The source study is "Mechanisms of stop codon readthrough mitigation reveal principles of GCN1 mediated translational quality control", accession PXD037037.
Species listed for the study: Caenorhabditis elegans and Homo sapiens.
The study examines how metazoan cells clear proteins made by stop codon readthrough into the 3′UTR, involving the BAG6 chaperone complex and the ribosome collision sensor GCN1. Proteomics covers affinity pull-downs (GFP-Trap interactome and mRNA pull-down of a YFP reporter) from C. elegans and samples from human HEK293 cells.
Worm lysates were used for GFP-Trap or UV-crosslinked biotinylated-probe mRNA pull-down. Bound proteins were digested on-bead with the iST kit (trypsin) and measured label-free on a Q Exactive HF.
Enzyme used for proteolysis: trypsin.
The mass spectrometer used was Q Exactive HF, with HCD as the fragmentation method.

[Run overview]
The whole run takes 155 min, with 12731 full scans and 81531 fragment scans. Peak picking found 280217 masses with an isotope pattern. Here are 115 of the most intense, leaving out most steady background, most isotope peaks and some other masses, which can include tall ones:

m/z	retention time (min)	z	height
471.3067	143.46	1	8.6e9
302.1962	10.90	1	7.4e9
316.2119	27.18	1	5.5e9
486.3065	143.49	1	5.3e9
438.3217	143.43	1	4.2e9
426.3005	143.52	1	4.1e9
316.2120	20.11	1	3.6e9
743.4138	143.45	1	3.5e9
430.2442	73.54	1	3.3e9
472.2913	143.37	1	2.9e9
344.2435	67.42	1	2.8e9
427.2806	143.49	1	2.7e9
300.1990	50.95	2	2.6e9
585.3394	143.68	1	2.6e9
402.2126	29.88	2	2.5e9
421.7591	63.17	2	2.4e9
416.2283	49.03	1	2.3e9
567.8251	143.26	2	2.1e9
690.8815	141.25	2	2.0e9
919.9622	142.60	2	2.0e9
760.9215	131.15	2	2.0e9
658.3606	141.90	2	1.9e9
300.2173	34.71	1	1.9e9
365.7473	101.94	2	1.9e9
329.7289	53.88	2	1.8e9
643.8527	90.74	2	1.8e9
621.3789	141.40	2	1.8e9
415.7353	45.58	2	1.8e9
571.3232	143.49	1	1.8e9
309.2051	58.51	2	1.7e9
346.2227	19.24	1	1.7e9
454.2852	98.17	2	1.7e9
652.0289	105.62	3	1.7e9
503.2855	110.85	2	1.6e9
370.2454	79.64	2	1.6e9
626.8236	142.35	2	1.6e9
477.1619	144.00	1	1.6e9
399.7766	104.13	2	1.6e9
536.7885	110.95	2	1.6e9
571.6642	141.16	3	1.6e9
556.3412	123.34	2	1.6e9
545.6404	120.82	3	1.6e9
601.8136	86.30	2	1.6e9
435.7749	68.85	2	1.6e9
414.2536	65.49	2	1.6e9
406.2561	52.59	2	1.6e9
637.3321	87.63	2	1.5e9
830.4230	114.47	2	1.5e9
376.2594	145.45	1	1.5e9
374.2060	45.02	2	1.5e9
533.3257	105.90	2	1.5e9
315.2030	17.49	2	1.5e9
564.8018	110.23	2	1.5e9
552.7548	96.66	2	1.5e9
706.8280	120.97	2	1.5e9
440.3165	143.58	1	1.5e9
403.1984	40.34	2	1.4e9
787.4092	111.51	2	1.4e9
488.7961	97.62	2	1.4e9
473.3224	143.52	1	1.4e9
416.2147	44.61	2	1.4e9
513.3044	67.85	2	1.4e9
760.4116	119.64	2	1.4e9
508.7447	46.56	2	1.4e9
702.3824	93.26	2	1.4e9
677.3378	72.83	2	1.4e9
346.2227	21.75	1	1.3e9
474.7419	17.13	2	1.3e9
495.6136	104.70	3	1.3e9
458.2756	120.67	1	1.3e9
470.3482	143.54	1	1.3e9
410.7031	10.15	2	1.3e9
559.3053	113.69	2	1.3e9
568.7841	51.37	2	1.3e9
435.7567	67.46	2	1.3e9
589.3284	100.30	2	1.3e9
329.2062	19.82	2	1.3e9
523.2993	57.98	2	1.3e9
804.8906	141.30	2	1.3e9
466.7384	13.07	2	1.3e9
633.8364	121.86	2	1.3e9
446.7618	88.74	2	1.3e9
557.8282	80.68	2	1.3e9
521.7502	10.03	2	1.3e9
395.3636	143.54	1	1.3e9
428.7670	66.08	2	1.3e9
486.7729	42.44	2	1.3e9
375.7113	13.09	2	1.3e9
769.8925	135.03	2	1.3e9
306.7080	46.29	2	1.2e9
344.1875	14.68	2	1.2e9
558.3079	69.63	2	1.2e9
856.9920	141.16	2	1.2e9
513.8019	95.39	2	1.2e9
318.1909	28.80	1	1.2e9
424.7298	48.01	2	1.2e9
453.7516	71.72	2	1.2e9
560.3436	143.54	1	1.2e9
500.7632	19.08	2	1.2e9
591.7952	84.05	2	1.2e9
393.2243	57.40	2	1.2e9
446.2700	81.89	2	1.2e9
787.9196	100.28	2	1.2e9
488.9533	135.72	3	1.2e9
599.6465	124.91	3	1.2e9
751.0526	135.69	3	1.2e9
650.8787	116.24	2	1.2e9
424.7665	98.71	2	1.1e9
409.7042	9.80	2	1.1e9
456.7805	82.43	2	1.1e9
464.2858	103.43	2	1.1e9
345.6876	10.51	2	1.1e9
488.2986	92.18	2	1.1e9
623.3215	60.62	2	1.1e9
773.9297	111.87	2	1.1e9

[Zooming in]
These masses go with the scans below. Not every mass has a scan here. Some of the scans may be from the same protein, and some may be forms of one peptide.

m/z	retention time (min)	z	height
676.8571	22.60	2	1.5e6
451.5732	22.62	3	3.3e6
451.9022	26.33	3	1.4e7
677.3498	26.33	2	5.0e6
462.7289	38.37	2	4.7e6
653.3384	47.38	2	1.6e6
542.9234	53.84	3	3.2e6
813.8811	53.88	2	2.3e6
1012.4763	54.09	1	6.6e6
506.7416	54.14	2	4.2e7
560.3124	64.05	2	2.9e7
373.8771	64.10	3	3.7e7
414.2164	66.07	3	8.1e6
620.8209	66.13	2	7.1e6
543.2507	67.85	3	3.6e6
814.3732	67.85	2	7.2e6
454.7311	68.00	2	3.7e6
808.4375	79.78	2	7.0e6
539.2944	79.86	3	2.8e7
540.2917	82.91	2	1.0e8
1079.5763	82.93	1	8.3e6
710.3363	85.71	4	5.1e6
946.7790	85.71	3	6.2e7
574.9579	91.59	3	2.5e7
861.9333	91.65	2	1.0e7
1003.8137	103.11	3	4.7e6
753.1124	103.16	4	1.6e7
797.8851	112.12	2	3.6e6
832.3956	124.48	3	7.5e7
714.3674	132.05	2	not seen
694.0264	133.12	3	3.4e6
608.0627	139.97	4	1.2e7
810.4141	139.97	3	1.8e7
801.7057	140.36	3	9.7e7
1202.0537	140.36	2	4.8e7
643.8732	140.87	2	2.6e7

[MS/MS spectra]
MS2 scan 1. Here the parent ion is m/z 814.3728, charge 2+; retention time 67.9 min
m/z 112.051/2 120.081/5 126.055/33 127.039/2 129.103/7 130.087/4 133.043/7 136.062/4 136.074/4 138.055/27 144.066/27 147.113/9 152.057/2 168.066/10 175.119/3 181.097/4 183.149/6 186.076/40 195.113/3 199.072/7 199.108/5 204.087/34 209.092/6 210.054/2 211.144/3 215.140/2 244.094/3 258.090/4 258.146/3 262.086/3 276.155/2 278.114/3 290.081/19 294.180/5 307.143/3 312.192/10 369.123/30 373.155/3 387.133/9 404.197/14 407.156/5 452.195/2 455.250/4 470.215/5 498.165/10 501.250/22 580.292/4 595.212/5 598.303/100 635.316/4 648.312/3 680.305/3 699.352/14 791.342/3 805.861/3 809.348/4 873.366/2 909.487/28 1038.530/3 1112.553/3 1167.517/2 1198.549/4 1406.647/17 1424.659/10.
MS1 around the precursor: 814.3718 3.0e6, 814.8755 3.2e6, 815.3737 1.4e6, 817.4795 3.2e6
Fragment ions: {"y1+": 147.11, "y2+": 276.16, "y10++": 635.32, "b3+": 244.09, "b7++": 373.16, "b8+": 873.37, "b10+": 1167.52, "y1-H2O+": 129.10, "y1-NH3+": 130.09, "y2-H2O+": 258.15, "p-NH3++": 805.86, "immonium F": 120.08}
Possible sequences:
  N[Deamidated]GADTREQFFNAEK (probable)
Protein: Myosin-4 (unc-54, P02566)

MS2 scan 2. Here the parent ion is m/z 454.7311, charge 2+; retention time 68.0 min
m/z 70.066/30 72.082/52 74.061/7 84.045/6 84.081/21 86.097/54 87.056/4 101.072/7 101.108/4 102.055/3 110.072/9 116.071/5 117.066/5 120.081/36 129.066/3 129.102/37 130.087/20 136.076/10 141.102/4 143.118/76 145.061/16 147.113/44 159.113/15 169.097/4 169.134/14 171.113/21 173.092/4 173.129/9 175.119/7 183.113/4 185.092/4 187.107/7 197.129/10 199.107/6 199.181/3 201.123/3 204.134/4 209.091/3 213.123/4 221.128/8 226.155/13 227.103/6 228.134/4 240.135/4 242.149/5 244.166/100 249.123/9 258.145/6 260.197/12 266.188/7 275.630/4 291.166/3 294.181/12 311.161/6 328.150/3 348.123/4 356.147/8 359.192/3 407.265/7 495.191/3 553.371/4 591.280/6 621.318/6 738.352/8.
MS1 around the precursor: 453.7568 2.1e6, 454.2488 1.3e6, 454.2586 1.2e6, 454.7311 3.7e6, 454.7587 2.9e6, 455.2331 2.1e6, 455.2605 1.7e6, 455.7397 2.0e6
Fragment ions: {"y1+": 147.11, "y2+": 244.17, "y3+": 359.19, "y5+": 591.28, "y6+": 738.35, "b2+": 171.11, "y1-H2O+": 129.10, "y1-NH3+": 130.09, "y2-H2O+": 226.16, "a2+": 143.12, "int(FT-CO)": 221.13, "int(FT)": 249.12, "int(TMD)": 348.12, "int(FTMD)": 495.19, "immonium P": 70.07, "immonium V": 72.08, "immonium T": 74.06, "immonium K-NH3": 84.08, "immonium K": 101.11, "immonium F": 120.08}
Possible sequences:
  AVFTMDPK (probable)
  IGFM[Oxidation]AEPK (outside chance)
Protein: Valine--tRNA ligase (glp-4, Q9U1Q4)

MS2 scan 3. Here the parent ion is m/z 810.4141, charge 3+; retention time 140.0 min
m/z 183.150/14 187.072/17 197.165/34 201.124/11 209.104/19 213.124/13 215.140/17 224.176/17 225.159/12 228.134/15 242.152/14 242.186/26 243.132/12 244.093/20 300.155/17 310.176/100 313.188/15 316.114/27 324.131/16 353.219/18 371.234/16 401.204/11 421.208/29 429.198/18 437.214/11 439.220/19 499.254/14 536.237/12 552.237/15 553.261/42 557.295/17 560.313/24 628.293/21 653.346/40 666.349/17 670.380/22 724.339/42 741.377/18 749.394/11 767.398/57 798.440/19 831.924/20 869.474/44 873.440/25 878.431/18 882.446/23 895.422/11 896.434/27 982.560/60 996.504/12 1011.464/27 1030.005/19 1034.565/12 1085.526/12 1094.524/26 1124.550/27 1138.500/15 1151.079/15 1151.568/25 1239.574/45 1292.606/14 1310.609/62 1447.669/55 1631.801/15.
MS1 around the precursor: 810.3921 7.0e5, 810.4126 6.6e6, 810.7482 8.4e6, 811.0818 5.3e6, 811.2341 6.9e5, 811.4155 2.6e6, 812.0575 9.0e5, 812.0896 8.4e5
Fragment ions: {"y2+": 310.18, "y3+": 439.22, "y4+": 553.26, "y5+": 666.35, "y6+": 767.40, "y7+": 896.43, "y8+": 1011.46, "y9+": 1124.55, "y10+": 1239.57, "y11+": 1310.61, "y12+": 1447.67, "y12++": 724.34, "y14+": 1631.80, "y18++": 1030.01, "y19++": 1094.52, "y20++": 1151.08, "b2+": 242.19, "b3+": 371.23, "b5+": 557.30, "b6+": 670.38, "b7+": 798.44, "b8+": 869.47, "b9+": 982.56, "b10++": 560.31, "b12++": 653.35, "b15++": 831.92, "b16++": 882.45, "y3-H2O+": 421.21, "y4-NH3+": 536.24, "y6-H2O+": 749.39, "y7-H2O+": 878.43, "y11-H2O+": 1292.61, "y19-H2O++": 1085.53, "b2-H2O+": 224.18, "b2-NH3+": 225.16, "b3-H2O+": 353.22, "b16-H2O++": 873.44, "int(EG)": 187.07, "int(HA)": 209.10, "int(TL)": 215.14, "int(LN)": 228.13, "int(IQ)": 242.15, "int(LE)": 243.13, "int(NE)": 244.09, "int(LEG)": 300.16, "int(IQA)": 313.19, "int(EGE)": 316.11, "int(HAD)": 324.13, "int(LEGE)": 429.20, "int(IHAD)": 437.21}
Possible sequences:
  KLEGEIQAIHADLDETLNEYK (secure)
Protein: Myosin-4 (unc-54, P02566)

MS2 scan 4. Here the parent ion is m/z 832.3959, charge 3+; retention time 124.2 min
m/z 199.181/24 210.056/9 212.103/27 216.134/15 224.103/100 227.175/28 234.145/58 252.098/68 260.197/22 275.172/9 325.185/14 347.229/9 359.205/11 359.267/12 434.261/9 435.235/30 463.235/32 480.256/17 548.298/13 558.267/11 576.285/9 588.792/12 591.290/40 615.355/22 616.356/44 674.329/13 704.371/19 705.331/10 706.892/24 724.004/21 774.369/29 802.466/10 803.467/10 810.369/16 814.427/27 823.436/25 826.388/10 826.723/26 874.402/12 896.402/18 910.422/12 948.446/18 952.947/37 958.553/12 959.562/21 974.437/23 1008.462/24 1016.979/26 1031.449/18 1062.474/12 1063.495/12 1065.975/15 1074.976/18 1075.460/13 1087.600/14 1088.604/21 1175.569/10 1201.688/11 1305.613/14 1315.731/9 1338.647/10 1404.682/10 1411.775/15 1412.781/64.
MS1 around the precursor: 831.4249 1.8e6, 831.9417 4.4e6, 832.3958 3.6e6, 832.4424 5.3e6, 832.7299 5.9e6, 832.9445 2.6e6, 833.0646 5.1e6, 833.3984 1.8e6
Fragment ions: {"y2+": 234.15, "y3+": 347.23, "y4+": 434.26, "y5+": 548.30, "y12++": 674.33, "y14++": 774.37, "y16++": 896.40, "y17++": 952.95, "y18++": 1016.98, "y19+++": 724.00, "b4+": 463.24, "b5+": 591.29, "b6+": 704.37, "b8+": 948.45, "b14++": 810.37, "b15++": 874.40, "b17++": 974.44, "b18++": 1031.45, "b19++": 1074.98, "y2-H2O+": 216.13, "y18-NH3++": 1008.46, "b19-H2O++": 1065.98, "a4+": 435.24, "p-H2O+++": 826.39, "p-NH3+++": 826.72, "int(LTHQ)": 480.26}
Possible sequences:
  [Gln->pyro-Glu]-QLTHQLEDAEERADQAENSLSK (secure)
Protein: Myosin-4 (unc-54, P02566)

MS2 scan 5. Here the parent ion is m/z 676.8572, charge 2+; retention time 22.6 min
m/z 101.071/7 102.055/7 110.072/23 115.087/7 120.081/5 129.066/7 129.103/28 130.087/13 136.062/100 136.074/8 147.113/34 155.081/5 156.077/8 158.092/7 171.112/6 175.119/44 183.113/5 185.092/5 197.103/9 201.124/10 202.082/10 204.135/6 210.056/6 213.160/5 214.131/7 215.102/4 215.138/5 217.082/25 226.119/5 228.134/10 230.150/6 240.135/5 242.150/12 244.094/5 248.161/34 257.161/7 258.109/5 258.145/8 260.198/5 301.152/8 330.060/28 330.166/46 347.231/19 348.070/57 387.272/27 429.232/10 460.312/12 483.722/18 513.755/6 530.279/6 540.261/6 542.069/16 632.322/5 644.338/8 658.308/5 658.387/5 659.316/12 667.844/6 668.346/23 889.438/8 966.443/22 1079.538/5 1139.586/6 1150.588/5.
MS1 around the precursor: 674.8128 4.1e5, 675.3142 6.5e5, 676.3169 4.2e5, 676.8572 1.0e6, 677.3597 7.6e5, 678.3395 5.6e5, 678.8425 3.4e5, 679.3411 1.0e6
Fragment ions: {"y1+": 175.12, "y3+": 387.27, "y8+": 889.44, "y9++": 513.76, "y10+": 1139.59, "b2+": 214.13, "b9+": 966.44, "b9++": 483.72, "b10+": 1079.54, "b10++": 540.26, "y1-NH3+": 158.09, "y2-NH3+": 257.16, "b2-NH3+": 197.10, "p-H2O++": 667.84, "p-NH3++": 668.35, "immonium E": 102.06, "immonium H": 110.07}
Possible sequences:
  GRLHSENGDLVR (secure)
Protein: Myosin-4 (unc-54, P02566)

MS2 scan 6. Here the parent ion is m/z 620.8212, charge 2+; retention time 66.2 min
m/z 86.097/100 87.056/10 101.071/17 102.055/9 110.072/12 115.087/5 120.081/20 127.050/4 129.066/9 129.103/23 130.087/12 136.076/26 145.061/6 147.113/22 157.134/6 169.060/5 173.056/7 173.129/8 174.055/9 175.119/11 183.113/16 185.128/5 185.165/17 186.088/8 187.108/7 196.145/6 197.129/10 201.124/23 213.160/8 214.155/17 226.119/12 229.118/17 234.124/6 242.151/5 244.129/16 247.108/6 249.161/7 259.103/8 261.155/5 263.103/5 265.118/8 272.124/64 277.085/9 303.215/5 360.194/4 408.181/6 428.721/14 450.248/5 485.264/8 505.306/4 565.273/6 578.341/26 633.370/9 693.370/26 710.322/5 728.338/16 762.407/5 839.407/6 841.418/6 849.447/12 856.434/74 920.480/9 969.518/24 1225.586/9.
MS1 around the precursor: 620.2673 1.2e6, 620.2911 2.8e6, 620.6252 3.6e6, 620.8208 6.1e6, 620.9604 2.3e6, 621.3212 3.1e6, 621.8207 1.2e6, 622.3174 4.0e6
Fragment ions: {"y1+": 147.11, "y2+": 303.22, "y4+": 578.34, "y5+": 693.37, "y6+": 856.43, "y6++": 428.72, "y7+": 969.52, "y7++": 485.26, "b2+": 173.06, "b3+": 272.12, "y1-H2O+": 129.10, "y1-NH3+": 130.09, "y6-NH3+": 839.41, "a2+": 145.06, "a3+": 244.13, "int(VI-CO)": 185.17, "int(VI)": 213.16, "immonium L/I": 86.10, "immonium Q": 101.07, "immonium F": 120.08, "immonium Y": 136.08}
Possible sequences:
  GDVIYDQFRK (secure)
Protein: Valine--tRNA ligase (glp-4, Q9U1Q4)

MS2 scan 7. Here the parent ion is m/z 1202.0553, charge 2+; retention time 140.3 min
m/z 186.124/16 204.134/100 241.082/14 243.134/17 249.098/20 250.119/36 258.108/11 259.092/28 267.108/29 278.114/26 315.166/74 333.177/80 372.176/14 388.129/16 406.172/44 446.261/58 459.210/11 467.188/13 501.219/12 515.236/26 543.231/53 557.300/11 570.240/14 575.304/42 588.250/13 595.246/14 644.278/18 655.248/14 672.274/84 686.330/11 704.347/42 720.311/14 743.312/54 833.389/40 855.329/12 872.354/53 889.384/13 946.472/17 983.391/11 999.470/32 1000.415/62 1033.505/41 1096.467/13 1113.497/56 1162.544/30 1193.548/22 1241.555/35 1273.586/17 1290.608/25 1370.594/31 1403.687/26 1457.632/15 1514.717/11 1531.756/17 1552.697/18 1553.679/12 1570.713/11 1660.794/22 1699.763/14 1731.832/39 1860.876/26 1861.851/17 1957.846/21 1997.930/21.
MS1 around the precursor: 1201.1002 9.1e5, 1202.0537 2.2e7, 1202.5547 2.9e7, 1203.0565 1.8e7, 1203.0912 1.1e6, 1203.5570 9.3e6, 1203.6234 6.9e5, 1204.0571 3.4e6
Fragment ions: {"y2+": 204.13, "y3+": 333.18, "y4+": 446.26, "y5+": 575.30, "y6+": 704.35, "y7+": 833.39, "y8+": 946.47, "y9+": 1033.51, "y10+": 1162.54, "y11+": 1290.61, "y12+": 1403.69, "y13+": 1531.76, "y14+": 1660.79, "y15+": 1731.83, "y16+": 1860.88, "y17+": 1997.93, "y17++": 999.47, "b2+": 278.11, "b3+": 406.17, "b4+": 543.23, "b5+": 672.27, "b6+": 743.31, "b7+": 872.35, "b8+": 1000.42, "b9+": 1113.50, "b10+": 1241.56, "b11+": 1370.59, "b12+": 1457.63, "b13+": 1570.71, "b14+": 1699.76, "b16+": 1957.85, "y2-H2O+": 186.12, "y3-H2O+": 315.17, "y6-H2O+": 686.33, "y11-NH3+": 1273.59, "y13-NH3+": 1514.72, "b5-NH3+": 655.25, "b7-NH3+": 855.33, "b8-NH3+": 983.39, "b9-NH3+": 1096.47, "b12-H2O++": 720.31, "b13-H2O+": 1552.70, "b13-NH3+": 1553.68, "a2+": 250.12, "a4+": 515.24, "a5+": 644.28, "p-NH3++": 1193.55, "int(EE-H2O)": 241.08, "int(LE)": 243.13, "int(HE-H2O)": 249.10, "int(EQ)": 258.11, "int(EE)": 259.09, "int(HE)": 267.11, "int(LEE)": 372.18, "int(ESLE)": 459.21, "int(HEAE)": 467.19, "int(LEEE)": 501.22}
Possible sequences:
  NYQHEAEQLQESLEEEIEGK (secure)
Protein: Myosin-4 (unc-54, P02566)

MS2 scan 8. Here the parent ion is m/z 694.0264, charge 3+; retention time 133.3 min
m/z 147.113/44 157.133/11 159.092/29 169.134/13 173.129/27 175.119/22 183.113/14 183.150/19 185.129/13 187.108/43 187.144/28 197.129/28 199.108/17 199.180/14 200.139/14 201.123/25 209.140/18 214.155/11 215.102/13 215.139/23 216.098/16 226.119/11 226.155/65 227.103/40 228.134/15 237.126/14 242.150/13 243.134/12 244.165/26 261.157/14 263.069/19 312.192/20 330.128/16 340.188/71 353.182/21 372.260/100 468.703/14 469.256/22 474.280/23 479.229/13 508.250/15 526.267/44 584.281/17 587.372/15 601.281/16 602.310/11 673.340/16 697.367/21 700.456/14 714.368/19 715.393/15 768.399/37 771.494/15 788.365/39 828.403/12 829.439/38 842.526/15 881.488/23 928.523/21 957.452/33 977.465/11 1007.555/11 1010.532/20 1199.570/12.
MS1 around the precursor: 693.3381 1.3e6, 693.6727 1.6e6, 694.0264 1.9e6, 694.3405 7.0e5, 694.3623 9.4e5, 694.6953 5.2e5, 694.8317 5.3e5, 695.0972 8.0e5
Fragment ions: {"y1+": 147.11, "y2+": 261.16, "y4+": 469.26, "y5+": 584.28, "y6+": 697.37, "y7+": 768.40, "y8+": 881.49, "y9+": 1010.53, "b5+": 601.28, "b6+": 714.37, "b7+": 828.40, "b8+": 957.45, "b8++": 479.23, "b10+": 1199.57}
Possible sequences:
  K[Carboxymethyl]LEGDINELEIALDHANK (favoured)
Protein: Myosin-4 (unc-54, P02566), if the peptide is right

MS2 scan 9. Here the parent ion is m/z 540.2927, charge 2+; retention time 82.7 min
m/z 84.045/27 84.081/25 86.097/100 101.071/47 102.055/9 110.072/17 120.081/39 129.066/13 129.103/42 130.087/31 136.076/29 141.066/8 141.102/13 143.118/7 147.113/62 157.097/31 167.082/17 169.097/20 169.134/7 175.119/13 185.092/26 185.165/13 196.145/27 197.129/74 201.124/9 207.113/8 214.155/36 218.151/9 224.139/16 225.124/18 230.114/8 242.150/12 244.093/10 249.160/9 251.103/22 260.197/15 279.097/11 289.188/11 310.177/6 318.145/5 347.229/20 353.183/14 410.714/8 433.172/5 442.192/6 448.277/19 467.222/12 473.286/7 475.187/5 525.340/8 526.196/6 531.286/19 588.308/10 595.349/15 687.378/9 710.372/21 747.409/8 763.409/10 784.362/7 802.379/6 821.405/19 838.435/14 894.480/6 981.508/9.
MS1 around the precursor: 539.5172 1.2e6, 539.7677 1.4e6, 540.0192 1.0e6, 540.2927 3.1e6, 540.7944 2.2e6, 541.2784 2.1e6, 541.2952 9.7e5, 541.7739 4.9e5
Fragment ions: {"y1+": 147.11, "y2+": 260.20, "y3+": 347.23, "y4+": 448.28, "y5+": 595.35, "y6+": 710.37, "y7+": 838.44, "b2+": 242.15, "y1-H2O+": 129.10, "y1-NH3+": 130.09, "y7-NH3+": 821.41, "y7-H2O++": 410.71, "b2-H2O+": 224.14, "b2-NH3+": 225.12, "b3-NH3+": 353.18, "b4-H2O+": 467.22, "b7-H2O+": 802.38, "a1+": 101.07, "a2+": 214.16, "p-H2O++": 531.29, "int(SL)": 201.12, "int(QD)": 244.09, "immonium Q-NH3": 84.05, "immonium K-NH3": 84.08, "immonium L/I": 86.10, "immonium F": 120.08}
Possible sequences:
  QLQDFTSLK (secure)
Protein: Myosin-4 (unc-54, P02566)

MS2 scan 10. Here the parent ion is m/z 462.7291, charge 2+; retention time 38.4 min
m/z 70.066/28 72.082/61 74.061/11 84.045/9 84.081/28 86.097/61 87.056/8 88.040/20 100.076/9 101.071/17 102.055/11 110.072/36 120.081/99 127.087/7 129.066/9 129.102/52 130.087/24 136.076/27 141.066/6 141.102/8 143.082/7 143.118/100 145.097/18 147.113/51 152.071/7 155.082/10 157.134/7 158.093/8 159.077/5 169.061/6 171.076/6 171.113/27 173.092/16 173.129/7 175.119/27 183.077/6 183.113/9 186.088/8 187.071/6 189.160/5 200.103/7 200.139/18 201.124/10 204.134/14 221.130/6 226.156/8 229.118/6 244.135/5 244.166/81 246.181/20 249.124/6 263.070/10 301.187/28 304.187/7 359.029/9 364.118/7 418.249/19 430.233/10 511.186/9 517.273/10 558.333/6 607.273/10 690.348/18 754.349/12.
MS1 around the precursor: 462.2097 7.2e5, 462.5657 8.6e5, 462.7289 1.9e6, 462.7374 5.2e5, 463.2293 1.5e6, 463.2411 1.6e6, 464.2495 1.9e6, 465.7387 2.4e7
Compared with scan 2, this peptide measures about 16.00 Da heavier. Recurring here: that scan's b2+, y1+ and y2+. Moved by the same mass: that scan's y5+ to 607.27, y6+ to 754.35.
Fragment ions: {"y1+": 147.11, "y2+": 244.17, "y5+": 607.27, "y6+": 754.35, "b2+": 171.11, "y1-H2O+": 129.10, "y1-NH3+": 130.09, "y2-H2O+": 226.16, "y6-CH4SO+": 690.35, "a2+": 143.12, "int(FT-CO)": 221.13, "int(FT)": 249.12, "int(M[Oxidation]D)": 263.07, "int(TM[Oxidation]D)": 364.12, "int(FTM[Oxidation]D)": 511.19, "immonium P": 70.07, "immonium V": 72.08, "immonium T": 74.06, "immonium K-NH3": 84.08, "immonium D": 88.04, "immonium F": 120.08}
Possible sequences:
  AVFTM[Oxidation]DPK (probable)
Protein: Valine--tRNA ligase (glp-4, Q9U1Q4)

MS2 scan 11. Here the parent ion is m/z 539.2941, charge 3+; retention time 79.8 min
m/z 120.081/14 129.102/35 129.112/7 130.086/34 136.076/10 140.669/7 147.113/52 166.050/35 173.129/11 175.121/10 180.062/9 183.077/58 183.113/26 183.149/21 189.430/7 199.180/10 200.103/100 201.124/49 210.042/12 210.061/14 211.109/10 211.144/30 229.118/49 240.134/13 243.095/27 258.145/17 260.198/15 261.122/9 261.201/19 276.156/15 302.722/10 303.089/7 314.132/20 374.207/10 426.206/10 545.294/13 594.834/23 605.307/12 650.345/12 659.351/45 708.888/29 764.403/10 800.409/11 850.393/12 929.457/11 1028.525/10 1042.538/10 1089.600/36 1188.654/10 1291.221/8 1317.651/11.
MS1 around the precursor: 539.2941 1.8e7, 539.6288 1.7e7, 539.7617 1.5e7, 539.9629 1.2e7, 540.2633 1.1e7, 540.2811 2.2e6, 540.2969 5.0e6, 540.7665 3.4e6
Fragment ions: {"y1+": 147.11, "y2+": 276.16, "y5+": 605.31, "y9+": 1089.60, "y9++": 545.29, "y10+": 1188.65, "y10++": 594.83, "y11++": 659.35, "y12++": 708.89, "b2+": 200.10, "y1-H2O+": 129.10, "y1-NH3+": 130.09, "y2-H2O+": 258.15, "y11-H2O++": 650.35, "y13-NH3++": 764.40, "b2-NH3+": 183.08, "int(VE-CO)": 201.12, "int(VE-H2O)": 211.11, "int(VE)": 229.12}
Possible sequences:
  AQVEVSQIRSEIEK (secure)
Protein: Myosin-4 (unc-54, P02566)

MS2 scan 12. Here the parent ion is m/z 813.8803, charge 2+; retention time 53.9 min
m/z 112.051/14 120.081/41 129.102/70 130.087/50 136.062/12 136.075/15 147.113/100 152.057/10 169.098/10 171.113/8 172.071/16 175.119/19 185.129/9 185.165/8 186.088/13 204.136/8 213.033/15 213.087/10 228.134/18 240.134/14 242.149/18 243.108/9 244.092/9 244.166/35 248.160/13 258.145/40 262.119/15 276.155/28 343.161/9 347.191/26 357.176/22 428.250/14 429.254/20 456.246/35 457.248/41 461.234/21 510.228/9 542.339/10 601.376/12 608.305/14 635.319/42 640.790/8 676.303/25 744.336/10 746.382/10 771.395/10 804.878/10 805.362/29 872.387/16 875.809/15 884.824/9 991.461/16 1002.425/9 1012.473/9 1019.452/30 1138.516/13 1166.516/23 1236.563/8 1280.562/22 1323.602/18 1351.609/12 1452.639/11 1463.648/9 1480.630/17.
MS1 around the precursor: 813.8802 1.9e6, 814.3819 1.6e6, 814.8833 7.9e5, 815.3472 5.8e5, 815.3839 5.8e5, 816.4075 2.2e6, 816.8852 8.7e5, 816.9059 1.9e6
Compared with scan 1, the neutral mass is about 0.98 Da lighter. Shared peaks include that scan's y1+, y2+ and y10++. Moved by the same mass: scan 1's b3+ to 243.11, b8+ to 872.39, b10+ to 1166.52.
Fragment ions: {"y1+": 147.11, "y2+": 276.16, "y3+": 347.19, "y4+": 461.23, "y5+": 608.31, "y8+": 1012.47, "y10++": 635.32, "b2+": 172.07, "b3+": 243.11, "b7+": 744.34, "b8+": 872.39, "b9+": 1019.45, "b9++": 510.23, "b10+": 1166.52, "b11+": 1280.56, "b11++": 640.79, "b12+": 1351.61, "b12++": 676.30, "b13+": 1480.63, "y1-H2O+": 129.10, "y1-NH3+": 130.09, "y2-H2O+": 258.15, "b9-NH3+": 1002.43, "a9+": 991.46, "a12+": 1323.60, "a13+": 1452.64, "p-H2O++": 804.88, "p-NH3++": 805.36, "int(NA)": 186.09, "int(GAD)": 244.09, "int(FN)": 262.12, "immonium F": 120.08}
Possible sequences:
  NGADTREQFFNAEK (secure)
Protein: Myosin-4 (unc-54, P02566)

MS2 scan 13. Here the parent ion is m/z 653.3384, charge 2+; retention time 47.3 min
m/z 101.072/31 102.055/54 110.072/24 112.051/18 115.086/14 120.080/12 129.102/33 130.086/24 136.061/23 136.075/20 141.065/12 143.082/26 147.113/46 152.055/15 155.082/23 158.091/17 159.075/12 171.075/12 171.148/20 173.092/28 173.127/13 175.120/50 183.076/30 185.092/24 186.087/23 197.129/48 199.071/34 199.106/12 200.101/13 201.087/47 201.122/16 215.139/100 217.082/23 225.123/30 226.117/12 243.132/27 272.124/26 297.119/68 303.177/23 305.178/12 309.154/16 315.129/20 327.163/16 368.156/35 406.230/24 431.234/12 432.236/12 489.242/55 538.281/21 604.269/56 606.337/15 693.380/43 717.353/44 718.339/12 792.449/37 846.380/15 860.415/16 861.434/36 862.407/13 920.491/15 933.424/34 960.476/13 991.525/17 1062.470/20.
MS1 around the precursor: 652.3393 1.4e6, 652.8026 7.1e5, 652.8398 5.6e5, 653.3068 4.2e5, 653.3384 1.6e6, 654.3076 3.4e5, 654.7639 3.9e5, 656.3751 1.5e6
Fragment ions: {"y1+": 147.11, "y3+": 305.18, "y4+": 406.23, "y6+": 606.34, "y7+": 693.38, "y8+": 792.45, "y9+": 920.49, "y10+": 991.53, "b2+": 201.09, "b3+": 315.13, "y1-H2O+": 129.10, "y1-NH3+": 130.09, "y2-NH3+": 201.12, "b2-H2O+": 183.08, "b3-H2O+": 297.12, "b4-H2O+": 368.16, "a1+": 102.06, "a2+": 173.09, "immonium Q": 101.07}
Possible sequences:
  EANAQVSSLTSAK (secure)
Protein: Myosin-4 (unc-54, P02566)

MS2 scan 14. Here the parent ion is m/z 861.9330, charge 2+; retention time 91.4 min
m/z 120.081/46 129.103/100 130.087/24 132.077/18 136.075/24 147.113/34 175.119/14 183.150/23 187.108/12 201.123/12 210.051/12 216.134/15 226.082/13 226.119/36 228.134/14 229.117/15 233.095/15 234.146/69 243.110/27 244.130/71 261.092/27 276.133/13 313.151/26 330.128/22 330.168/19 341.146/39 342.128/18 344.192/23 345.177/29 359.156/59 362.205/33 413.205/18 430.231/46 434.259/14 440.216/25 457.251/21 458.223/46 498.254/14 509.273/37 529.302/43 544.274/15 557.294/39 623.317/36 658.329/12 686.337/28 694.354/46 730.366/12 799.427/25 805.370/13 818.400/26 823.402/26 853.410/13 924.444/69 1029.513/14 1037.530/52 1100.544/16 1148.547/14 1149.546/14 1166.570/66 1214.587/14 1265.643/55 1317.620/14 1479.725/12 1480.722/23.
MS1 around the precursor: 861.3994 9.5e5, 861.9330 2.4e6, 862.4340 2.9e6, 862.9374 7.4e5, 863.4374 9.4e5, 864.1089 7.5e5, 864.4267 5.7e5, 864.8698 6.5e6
Fragment ions: {"y1+": 147.11, "y2+": 234.15, "y3+": 362.21, "y4+": 509.27, "y5+": 623.32, "y6+": 694.35, "y7+": 823.40, "y8+": 924.44, "y9+": 1037.53, "y10+": 1166.57, "y11+": 1265.64, "y13+": 1479.73, "b2+": 244.13, "b3+": 359.16, "b4+": 458.22, "b5+": 557.29, "b6+": 686.34, "b7+": 799.43, "b9+": 1029.51, "b10+": 1100.54, "b11+": 1214.59, "y1-H2O+": 129.10, "y1-NH3+": 130.09, "y3-H2O+": 344.19, "y3-NH3+": 345.18, "y10-NH3+": 1149.55, "b2-H2O+": 226.12, "b3-H2O+": 341.15, "b3-NH3+": 342.13, "b4-H2O+": 440.22, "a2+": 216.13, "a4+": 430.23, "a5+": 529.30, "p-NH3++": 853.41, "int(VE-CO)": 201.12, "int(VE)": 229.12, "int(FQ)": 276.13, "int(DDV)": 330.13, "immonium F": 120.08}
Possible sequences:
  KDDVVELTEANFQSK (secure)
Protein: Protein disulfide-isomerase A6 homolog (pdi-6, Q11067)

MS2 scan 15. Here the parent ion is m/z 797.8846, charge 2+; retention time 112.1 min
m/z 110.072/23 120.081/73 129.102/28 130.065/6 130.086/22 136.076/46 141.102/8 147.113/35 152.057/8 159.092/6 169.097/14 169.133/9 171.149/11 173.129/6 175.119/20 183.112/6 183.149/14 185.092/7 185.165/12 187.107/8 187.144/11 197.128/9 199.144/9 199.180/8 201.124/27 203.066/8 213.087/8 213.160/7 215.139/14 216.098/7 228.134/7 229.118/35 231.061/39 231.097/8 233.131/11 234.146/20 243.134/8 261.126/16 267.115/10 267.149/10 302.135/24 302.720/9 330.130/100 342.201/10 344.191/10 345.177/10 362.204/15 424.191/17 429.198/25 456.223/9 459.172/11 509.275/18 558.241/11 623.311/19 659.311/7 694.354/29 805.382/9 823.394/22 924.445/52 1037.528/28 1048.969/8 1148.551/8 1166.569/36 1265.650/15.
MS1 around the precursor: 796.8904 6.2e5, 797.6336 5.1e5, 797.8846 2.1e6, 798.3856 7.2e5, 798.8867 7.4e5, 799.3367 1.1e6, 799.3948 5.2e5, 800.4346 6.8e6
Relative to scan 14, the neutral mass is about 128.10 Da lighter. The peaks in common include that scan's y4+, y5+, y6+, y7+, y8+, y9+, y10+ and y11+. Moved by the same mass: scan 14's b3+ to 231.06 (b2+ here), b4+ to 330.13 (b3+ here), b5+ to 429.20 (b4+ here), b6+ to 558.24 (b5+ here).
Fragment ions: {"y1+": 147.11, "y2+": 234.15, "y3+": 362.20, "y4+": 509.28, "y5+": 623.31, "y6+": 694.35, "y7+": 823.39, "y8+": 924.45, "y9+": 1037.53, "y10+": 1166.57, "y11+": 1265.65, "b2+": 231.06, "b3+": 330.13, "b4+": 429.20, "b5+": 558.24, "y1-H2O+": 129.10, "y1-NH3+": 130.09, "y3-H2O+": 344.19, "y3-NH3+": 345.18, "y7-H2O+": 805.38, "y10-H2O+": 1148.55, "a2+": 203.07, "a3+": 302.14, "int(VV-CO)": 171.15, "int(LT-CO)": 187.14, "int(LT-H2O)": 197.13, "int(VV)": 199.14, "int(VE-CO)": 201.12, "int(TE-H2O)": 213.09, "int(LT)": 215.14, "int(QS)": 216.10, "int(VE)": 229.12, "int(TE)": 231.10, "int(EL)": 243.13, "int(VEL)": 342.20, "immonium F": 120.08}
Possible sequences:
  DDVVELTEANFQSK (secure)
Protein: Protein disulfide-isomerase A6 homolog (pdi-6, Q11067)

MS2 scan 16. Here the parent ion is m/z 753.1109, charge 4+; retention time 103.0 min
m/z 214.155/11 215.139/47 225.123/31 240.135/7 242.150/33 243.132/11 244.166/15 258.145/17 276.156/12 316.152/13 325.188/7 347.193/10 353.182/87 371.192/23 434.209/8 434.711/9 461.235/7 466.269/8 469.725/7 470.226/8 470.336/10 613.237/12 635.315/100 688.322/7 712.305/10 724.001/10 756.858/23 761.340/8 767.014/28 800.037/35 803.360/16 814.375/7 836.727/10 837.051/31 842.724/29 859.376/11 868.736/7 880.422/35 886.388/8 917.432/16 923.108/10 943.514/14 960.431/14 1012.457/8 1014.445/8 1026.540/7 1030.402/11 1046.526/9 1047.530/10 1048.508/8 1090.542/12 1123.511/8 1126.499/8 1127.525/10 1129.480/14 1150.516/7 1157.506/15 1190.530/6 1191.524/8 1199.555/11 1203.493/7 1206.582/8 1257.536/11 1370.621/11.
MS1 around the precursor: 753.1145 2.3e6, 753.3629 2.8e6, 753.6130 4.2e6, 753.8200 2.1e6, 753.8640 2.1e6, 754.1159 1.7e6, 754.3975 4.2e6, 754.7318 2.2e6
Relative to scan 12, this peptide measures about 1382.67 Da heavier. Shared peaks include that scan's y2+, y3+, y4+, y8+ and y10++.
Fragment ions: {"y2+": 276.16, "y3+": 347.19, "y4+": 461.24, "y8+": 1012.46, "y10++": 635.32, "y13++": 756.86, "y14++": 814.38, "y18+++": 724.00, "y19+++": 767.01, "y20++": 1199.56, "y20+++": 800.04, "y21+++": 842.72, "y22+++": 880.42, "y23+++": 923.11, "b2+": 243.13, "b3+": 371.19, "y2-H2O+": 258.15, "y20-H2O++": 1190.53, "b2-H2O+": 225.12, "b3-H2O+": 353.18, "b4-H2O+": 466.27, "a2+": 215.14, "int(LQ-CO)": 214.16, "int(LQ)": 242.15}
Possible sequences:
  ELQLQVEEEQRN[Deamidated]GADTREQFFNAEK (probable)
Protein: Myosin-4 (unc-54, P02566)

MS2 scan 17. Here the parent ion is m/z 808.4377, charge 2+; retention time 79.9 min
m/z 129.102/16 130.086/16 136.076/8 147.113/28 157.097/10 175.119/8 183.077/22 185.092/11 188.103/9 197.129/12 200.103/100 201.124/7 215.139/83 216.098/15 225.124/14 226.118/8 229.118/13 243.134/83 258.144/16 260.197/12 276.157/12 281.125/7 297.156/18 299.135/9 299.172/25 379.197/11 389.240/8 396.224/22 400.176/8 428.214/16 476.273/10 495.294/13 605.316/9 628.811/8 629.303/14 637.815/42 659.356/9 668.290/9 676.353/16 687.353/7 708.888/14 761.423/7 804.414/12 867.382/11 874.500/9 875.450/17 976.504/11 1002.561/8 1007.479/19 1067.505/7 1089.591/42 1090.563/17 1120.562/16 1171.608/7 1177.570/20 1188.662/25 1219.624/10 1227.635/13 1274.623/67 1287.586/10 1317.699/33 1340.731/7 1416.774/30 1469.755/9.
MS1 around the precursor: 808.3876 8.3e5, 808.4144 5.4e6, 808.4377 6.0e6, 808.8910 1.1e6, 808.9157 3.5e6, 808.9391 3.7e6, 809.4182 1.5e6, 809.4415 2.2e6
The same neutral mass as scan 11, in a different charge state and at about the same time. Shared peaks include that scan's b2+, y1+, y2+, y5+, y9+, y10+, y11++ and y12++.
Fragment ions: {"y1+": 147.11, "y2+": 276.16, "y3+": 389.24, "y5+": 605.32, "y6+": 761.42, "y7+": 874.50, "y8+": 1002.56, "y9+": 1089.59, "y10+": 1188.66, "y11+": 1317.70, "y11++": 659.36, "y12+": 1416.77, "y12++": 708.89, "b2+": 200.10, "b3+": 299.17, "b4+": 428.21, "b11+": 1227.64, "b12+": 1340.73, "b13+": 1469.76, "y1-H2O+": 129.10, "y1-NH3+": 130.09, "y2-H2O+": 258.14, "b2-NH3+": 183.08}
Possible sequences:
  AQVEVSQIRSEIEK (secure)
Protein: Myosin-4 (unc-54, P02566)
Probably mixed in: EIVPSNTAQAESEIK, 2+, precursor 808.42. Ions: b2+ 243.13, y2+ 260.20, y4+ 476.27, y6+ 676.35, y7+ 804.41, y8+ 875.45, y11+ 1177.57, y12+ 1274.62

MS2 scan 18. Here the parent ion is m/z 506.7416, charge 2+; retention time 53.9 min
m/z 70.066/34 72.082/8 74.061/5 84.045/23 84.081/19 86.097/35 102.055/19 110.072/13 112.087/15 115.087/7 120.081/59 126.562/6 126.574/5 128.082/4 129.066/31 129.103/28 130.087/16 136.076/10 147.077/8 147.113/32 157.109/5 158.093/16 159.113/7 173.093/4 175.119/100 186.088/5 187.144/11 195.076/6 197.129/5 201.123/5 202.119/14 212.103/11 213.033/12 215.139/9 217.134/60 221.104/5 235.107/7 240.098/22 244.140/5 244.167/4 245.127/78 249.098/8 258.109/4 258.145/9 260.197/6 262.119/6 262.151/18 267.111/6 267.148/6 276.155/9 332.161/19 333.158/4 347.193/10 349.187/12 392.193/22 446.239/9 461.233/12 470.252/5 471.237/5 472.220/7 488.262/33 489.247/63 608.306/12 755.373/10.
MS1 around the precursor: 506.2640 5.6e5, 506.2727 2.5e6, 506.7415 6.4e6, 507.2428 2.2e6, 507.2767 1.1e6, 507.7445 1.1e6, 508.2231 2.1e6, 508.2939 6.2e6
Relative to scan 12, the neutral mass is about 614.28 Da lighter. Shared peaks include that scan's y1+, y2+, y3+, y4+ and y5+. Moved by the same mass: scan 12's b8+ to 258.11 (b2+ here).
Fragment ions: {"y1+": 147.11, "y2+": 276.16, "y3+": 347.19, "y4+": 461.23, "y5+": 608.31, "y6+": 755.37, "b2+": 258.11, "y1-H2O+": 129.10, "y1-NH3+": 130.09, "y2-H2O+": 258.15, "b2-H2O+": 240.10, "a1+": 102.06, "int(FNA)": 333.16, "immonium E-H2O": 84.05, "immonium K-NH3": 84.08, "immonium F": 120.08}
Possible sequences:
  EQFFNAEK (probable)
Protein: Myosin-4 (unc-54, P02566)

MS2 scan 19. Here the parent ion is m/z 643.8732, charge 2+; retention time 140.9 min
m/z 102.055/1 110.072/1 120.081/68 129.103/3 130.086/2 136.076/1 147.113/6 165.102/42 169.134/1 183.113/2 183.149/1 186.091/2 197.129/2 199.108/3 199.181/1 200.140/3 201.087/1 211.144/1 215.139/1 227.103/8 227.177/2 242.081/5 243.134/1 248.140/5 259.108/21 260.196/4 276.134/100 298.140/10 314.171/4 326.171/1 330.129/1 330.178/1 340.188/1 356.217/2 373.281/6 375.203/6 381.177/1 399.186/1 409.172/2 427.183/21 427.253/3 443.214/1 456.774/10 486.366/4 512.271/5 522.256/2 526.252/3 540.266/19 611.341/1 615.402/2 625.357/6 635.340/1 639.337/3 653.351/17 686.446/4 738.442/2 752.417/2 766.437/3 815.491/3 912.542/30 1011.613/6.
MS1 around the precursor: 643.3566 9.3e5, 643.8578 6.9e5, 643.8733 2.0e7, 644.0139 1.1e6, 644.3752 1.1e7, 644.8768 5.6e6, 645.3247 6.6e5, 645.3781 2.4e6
Fragment ions: {"y1+": 147.11, "y2+": 260.20, "y3+": 373.28, "y4+": 486.37, "y5+": 615.40, "y6+": 686.45, "y7+": 815.49, "y8+": 912.54, "y8++": 456.77, "y9+": 1011.61, "b2+": 276.13, "b3+": 375.20, "y1-H2O+": 129.10, "y1-NH3+": 130.09, "b2-NH3+": 259.11, "a2+": 248.14, "int(VP-CO)": 169.13, "int(VP)": 197.13, "int(PE-CO)": 199.11, "int(IL-CO)": 199.18, "int(EA)": 201.09, "int(EI-CO)": 215.14, "int(PE)": 227.10, "int(IL)": 227.18, "int(EI)": 243.13, "int(PEA)": 298.14, "int(AEI)": 314.17, "int(VPE)": 326.17, "int(EAE)": 330.13, "int(EIL)": 356.22, "int(PEAE)": 427.18, "int(AEIL)": 427.25, "int(EAEI)": 443.21, "int(PEAEI)": 540.27, "int(PEAEIL)": 653.35, "immonium E": 102.06, "immonium F": 120.08}
Possible sequences:
  FQVPEAEILLK (secure)
Protein: Valine--tRNA ligase (glp-4, Q9U1Q4)

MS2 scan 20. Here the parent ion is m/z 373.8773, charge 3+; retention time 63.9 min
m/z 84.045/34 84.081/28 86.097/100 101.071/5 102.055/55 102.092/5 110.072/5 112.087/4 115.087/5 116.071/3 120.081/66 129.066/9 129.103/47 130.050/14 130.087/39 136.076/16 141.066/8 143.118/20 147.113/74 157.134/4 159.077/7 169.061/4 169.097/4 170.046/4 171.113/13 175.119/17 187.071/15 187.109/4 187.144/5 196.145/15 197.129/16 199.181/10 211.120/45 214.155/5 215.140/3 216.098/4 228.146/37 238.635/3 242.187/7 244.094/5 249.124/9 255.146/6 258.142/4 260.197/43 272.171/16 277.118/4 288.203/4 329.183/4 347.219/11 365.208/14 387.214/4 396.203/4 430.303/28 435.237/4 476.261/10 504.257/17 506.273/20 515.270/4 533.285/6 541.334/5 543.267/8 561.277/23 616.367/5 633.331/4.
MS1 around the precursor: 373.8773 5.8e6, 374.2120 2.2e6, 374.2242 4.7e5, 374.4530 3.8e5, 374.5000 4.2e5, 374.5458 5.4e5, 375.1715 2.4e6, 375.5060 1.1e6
Fragment ions: {"y1+": 147.11, "y2+": 260.20, "y3++": 187.14, "y4+": 430.30, "y6+": 616.37, "b2+": 228.15, "b4+": 504.26, "b5+": 561.28, "y1-H2O+": 129.10, "y1-NH3+": 130.09, "y2-H2O+": 242.19, "y5-H2O+": 541.33, "b2-NH3+": 211.12, "b5-H2O+": 543.27, "a3+": 347.22, "a4+": 476.26, "a5+": 533.29, "int(GL-CO)": 143.12, "int(EG-CO)": 159.08, "int(EG-H2O)": 169.06, "int(GL)": 171.11, "int(EG)": 187.07, "int(GEG)": 244.09, "int(FE-CO)": 249.12, "int(FE)": 277.12, "immonium E-H2O": 84.05, "immonium K-NH3": 84.08, "immonium L/I": 86.10, "immonium E": 102.06, "immonium R-NH3": 112.09, "immonium F": 120.08}
Possible sequences:
  ARFEGEGLLK (secure)
Protein: Myosin-4 (unc-54, P02566)

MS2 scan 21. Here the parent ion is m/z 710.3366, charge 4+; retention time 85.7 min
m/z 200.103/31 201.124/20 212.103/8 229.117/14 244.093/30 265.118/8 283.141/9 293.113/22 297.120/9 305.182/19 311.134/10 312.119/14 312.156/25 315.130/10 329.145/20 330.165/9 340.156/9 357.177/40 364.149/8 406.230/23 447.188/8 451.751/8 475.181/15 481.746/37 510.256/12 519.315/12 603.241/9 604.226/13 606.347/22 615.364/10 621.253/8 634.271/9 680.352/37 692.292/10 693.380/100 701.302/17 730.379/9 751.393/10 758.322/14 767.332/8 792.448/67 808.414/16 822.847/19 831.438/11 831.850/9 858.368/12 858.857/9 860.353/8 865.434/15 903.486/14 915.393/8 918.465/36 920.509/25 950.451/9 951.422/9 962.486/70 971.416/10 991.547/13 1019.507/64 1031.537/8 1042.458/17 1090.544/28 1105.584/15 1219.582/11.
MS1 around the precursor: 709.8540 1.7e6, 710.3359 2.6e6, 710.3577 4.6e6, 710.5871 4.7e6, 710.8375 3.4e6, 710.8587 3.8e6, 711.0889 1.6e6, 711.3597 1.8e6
Against scan 13, this peptide measures about 1532.66 Da heavier. Recurring here: scan 13's y3+, y4+, y6+, y7+, y8+, y9+ and y10+.
Fragment ions: {"y3+": 305.18, "y4+": 406.23, "y5+": 519.32, "y6+": 606.35, "y7+": 693.38, "y8+": 792.45, "y9+": 920.51, "y10+": 991.55, "y11+": 1105.58, "b2+": 200.10, "b3+": 329.15, "b5+": 621.25, "b6+": 692.29, "b14++": 767.33, "b15++": 831.85, "y2-NH3+": 201.12, "y9-NH3+": 903.49, "y9-H2O++": 451.75, "b3-H2O+": 311.13, "b3-NH3+": 312.12, "b4-NH3+": 475.18, "b5-H2O+": 603.24, "b5-NH3+": 604.23, "b13-H2O++": 701.30, "b14-H2O++": 758.32, "b15-H2O++": 822.85, "b16-H2O++": 858.37, "b16-NH3++": 858.86, "b17-H2O++": 915.39, "int(DQ)": 244.09, "int(EY-CO)": 265.12, "int(EY)": 293.11, "int(DQA)": 315.13, "int(AEY)": 364.15}
Possible sequences:
  QAEYEAADARDQANEANAQVSSLTSAK (secure)
Protein: Myosin-4 (unc-54, P02566)

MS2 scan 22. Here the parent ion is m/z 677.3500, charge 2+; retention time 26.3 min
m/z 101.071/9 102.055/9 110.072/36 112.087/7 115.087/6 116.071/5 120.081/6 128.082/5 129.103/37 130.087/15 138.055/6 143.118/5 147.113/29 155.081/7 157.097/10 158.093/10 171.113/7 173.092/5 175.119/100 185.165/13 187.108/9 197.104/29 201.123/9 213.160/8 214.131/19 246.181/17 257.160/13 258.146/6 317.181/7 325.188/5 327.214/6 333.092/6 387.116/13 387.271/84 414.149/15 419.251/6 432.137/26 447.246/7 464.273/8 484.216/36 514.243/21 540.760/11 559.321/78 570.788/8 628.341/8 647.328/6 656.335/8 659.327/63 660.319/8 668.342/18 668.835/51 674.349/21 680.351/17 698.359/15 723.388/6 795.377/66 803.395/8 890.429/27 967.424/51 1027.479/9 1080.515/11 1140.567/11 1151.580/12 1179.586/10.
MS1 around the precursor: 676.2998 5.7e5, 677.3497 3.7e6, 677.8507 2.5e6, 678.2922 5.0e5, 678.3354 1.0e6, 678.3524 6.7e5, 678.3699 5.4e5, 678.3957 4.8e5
Compared with scan 5, the neutral mass is about 0.99 Da heavier. The peaks in common include that scan's b2+, y1+ and y3+. Shifted by that mass, divided by the ion's charge: scan 5's b9+ to 967.42, b9++ to 484.22, b10+ to 1080.52, b10++ to 540.76, y8+ to 890.43.
Fragment ions: {"y1+": 175.12, "y3+": 387.27, "y5+": 559.32, "y6+": 674.35, "y7+": 803.40, "y8+": 890.43, "y9+": 1027.48, "y9++": 514.24, "y10+": 1140.57, "y10++": 570.79, "b2+": 214.13, "b3+": 327.21, "b4+": 464.27, "b6+": 680.35, "b7+": 795.38, "b9+": 967.42, "b9++": 484.22, "b10+": 1080.52, "b10++": 540.76, "b11+": 1179.59, "y1-NH3+": 158.09, "y2-NH3+": 257.16, "y6-H2O+": 656.34, "b2-NH3+": 197.10, "b4-NH3+": 447.25, "a11+": 1151.58, "p-H2O++": 668.34, "p-NH3++": 668.84, "int(LV-CO)": 185.17, "int(LV)": 213.16, "immonium E": 102.06, "immonium H": 110.07, "immonium R-NH3": 112.09}
Possible sequences:
  GRLHSEN[Deamidated]GDLVR (secure)
Protein: Myosin-4 (unc-54, P02566)

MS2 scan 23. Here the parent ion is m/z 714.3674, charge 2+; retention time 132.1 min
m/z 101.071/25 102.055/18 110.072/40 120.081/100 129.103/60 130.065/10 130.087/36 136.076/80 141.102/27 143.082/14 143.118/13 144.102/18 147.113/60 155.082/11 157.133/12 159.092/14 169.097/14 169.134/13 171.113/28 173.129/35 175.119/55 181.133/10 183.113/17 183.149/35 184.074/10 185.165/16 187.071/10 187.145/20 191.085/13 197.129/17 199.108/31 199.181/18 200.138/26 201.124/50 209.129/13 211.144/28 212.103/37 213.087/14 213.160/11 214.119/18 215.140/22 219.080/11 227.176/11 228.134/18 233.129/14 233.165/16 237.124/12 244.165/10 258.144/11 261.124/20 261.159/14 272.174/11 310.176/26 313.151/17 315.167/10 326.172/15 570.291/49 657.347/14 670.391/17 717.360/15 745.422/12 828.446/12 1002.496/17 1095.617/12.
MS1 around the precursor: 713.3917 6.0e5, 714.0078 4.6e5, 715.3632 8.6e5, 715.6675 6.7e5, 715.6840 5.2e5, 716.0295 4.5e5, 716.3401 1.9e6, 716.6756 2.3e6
Fragment ions: {"y1+": 147.11, "y2+": 310.18, "y4+": 570.29, "y5+": 717.36, "y8+": 1002.50, "b2+": 199.11, "b3+": 313.15, "y1-H2O+": 129.10, "y1-NH3+": 130.09, "a2+": 171.11, "immonium F": 120.08, "immonium Y": 136.08}
Possible sequences:
  TPNIDAVFPYYK (secure)
Protein: Putative aminopeptidase-2 (T16G12.1, Q22531)

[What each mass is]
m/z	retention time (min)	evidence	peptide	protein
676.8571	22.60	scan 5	GRLHSENGDLVR	unc-54
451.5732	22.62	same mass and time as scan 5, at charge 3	GRLHSENGDLVR	unc-54
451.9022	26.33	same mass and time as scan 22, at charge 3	GRLHSEN[Deamidated]GDLVR	unc-54
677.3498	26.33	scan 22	GRLHSEN[Deamidated]GDLVR	unc-54
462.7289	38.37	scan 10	AVFTM[Oxidation]DPK	glp-4
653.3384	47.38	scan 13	EANAQVSSLTSAK	unc-54
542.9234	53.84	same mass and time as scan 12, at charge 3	NGADTREQFFNAEK	unc-54
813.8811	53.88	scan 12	NGADTREQFFNAEK	unc-54
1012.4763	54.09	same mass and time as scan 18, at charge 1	EQFFNAEK	unc-54
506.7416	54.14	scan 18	EQFFNAEK	unc-54
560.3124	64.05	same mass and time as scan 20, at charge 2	ARFEGEGLLK	unc-54
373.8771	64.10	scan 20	ARFEGEGLLK	unc-54
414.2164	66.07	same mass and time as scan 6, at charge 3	GDVIYDQFRK	glp-4
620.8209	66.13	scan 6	GDVIYDQFRK	glp-4
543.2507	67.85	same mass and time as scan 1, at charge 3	N[Deamidated]GADTREQFFNAEK	unc-54
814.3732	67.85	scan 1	N[Deamidated]GADTREQFFNAEK	unc-54
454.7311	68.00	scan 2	AVFTMDPK	glp-4
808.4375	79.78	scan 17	AQVEVSQIRSEIEK	unc-54
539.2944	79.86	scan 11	AQVEVSQIRSEIEK	unc-54
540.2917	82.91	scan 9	QLQDFTSLK	unc-54
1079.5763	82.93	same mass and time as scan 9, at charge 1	QLQDFTSLK	unc-54
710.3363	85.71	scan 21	QAEYEAADARDQANEANAQVSSLTSAK	unc-54
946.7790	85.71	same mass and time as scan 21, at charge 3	QAEYEAADARDQANEANAQVSSLTSAK	unc-54
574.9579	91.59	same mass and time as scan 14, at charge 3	KDDVVELTEANFQSK	pdi-6
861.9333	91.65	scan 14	KDDVVELTEANFQSK	pdi-6
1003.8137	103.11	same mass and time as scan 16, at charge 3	ELQLQVEEEQRN[Deamidated]GADTREQFFNAEK	unc-54
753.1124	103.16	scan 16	ELQLQVEEEQRN[Deamidated]GADTREQFFNAEK	unc-54
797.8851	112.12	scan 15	DDVVELTEANFQSK	pdi-6
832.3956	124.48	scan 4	[Gln->pyro-Glu]-QLTHQLEDAEERADQAENSLSK	unc-54
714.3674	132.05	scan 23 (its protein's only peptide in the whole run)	TPNIDAVFPYYK	T16G12.1 (rests on one peptide)
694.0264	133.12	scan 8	K[Carboxymethyl]LEGDINELEIALDHANK (uncertain)	unc-54, if the peptide is right
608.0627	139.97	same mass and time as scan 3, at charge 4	KLEGEIQAIHADLDETLNEYK	unc-54
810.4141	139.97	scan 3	KLEGEIQAIHADLDETLNEYK	unc-54
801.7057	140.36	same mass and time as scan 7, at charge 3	NYQHEAEQLQESLEEEIEGK	unc-54
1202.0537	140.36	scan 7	NYQHEAEQLQESLEEEIEGK	unc-54
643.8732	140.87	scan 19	FQVPEAEILLK	glp-4

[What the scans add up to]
- Scans 1, 3, 4, 5, 7, 9, 11, 12, 13, 16, 17, 18, 20, 21 and 22: 12 peptides of Myosin-4 (unc-54, P02566). These scans cover residues 1278-1298, 1344-1363, 1382-1391, 1570-1583, 1661-1685, 1710-1736, 1738-1758 and 1907-1928 of its 1963 residues. Scan 8 may belong here too.
- Scans 2, 6, 10 and 19: 3 peptides of Valine--tRNA ligase (glp-4, Q9U1Q4). These scans cover residues 207-216, 226-233 and 551-561 of its 1050 residues.
- Scans 14 and 15: 2 peptides of Protein disulfide-isomerase A6 homolog (pdi-6, Q11067). These scans cover residues 23-37 of its 440 residues.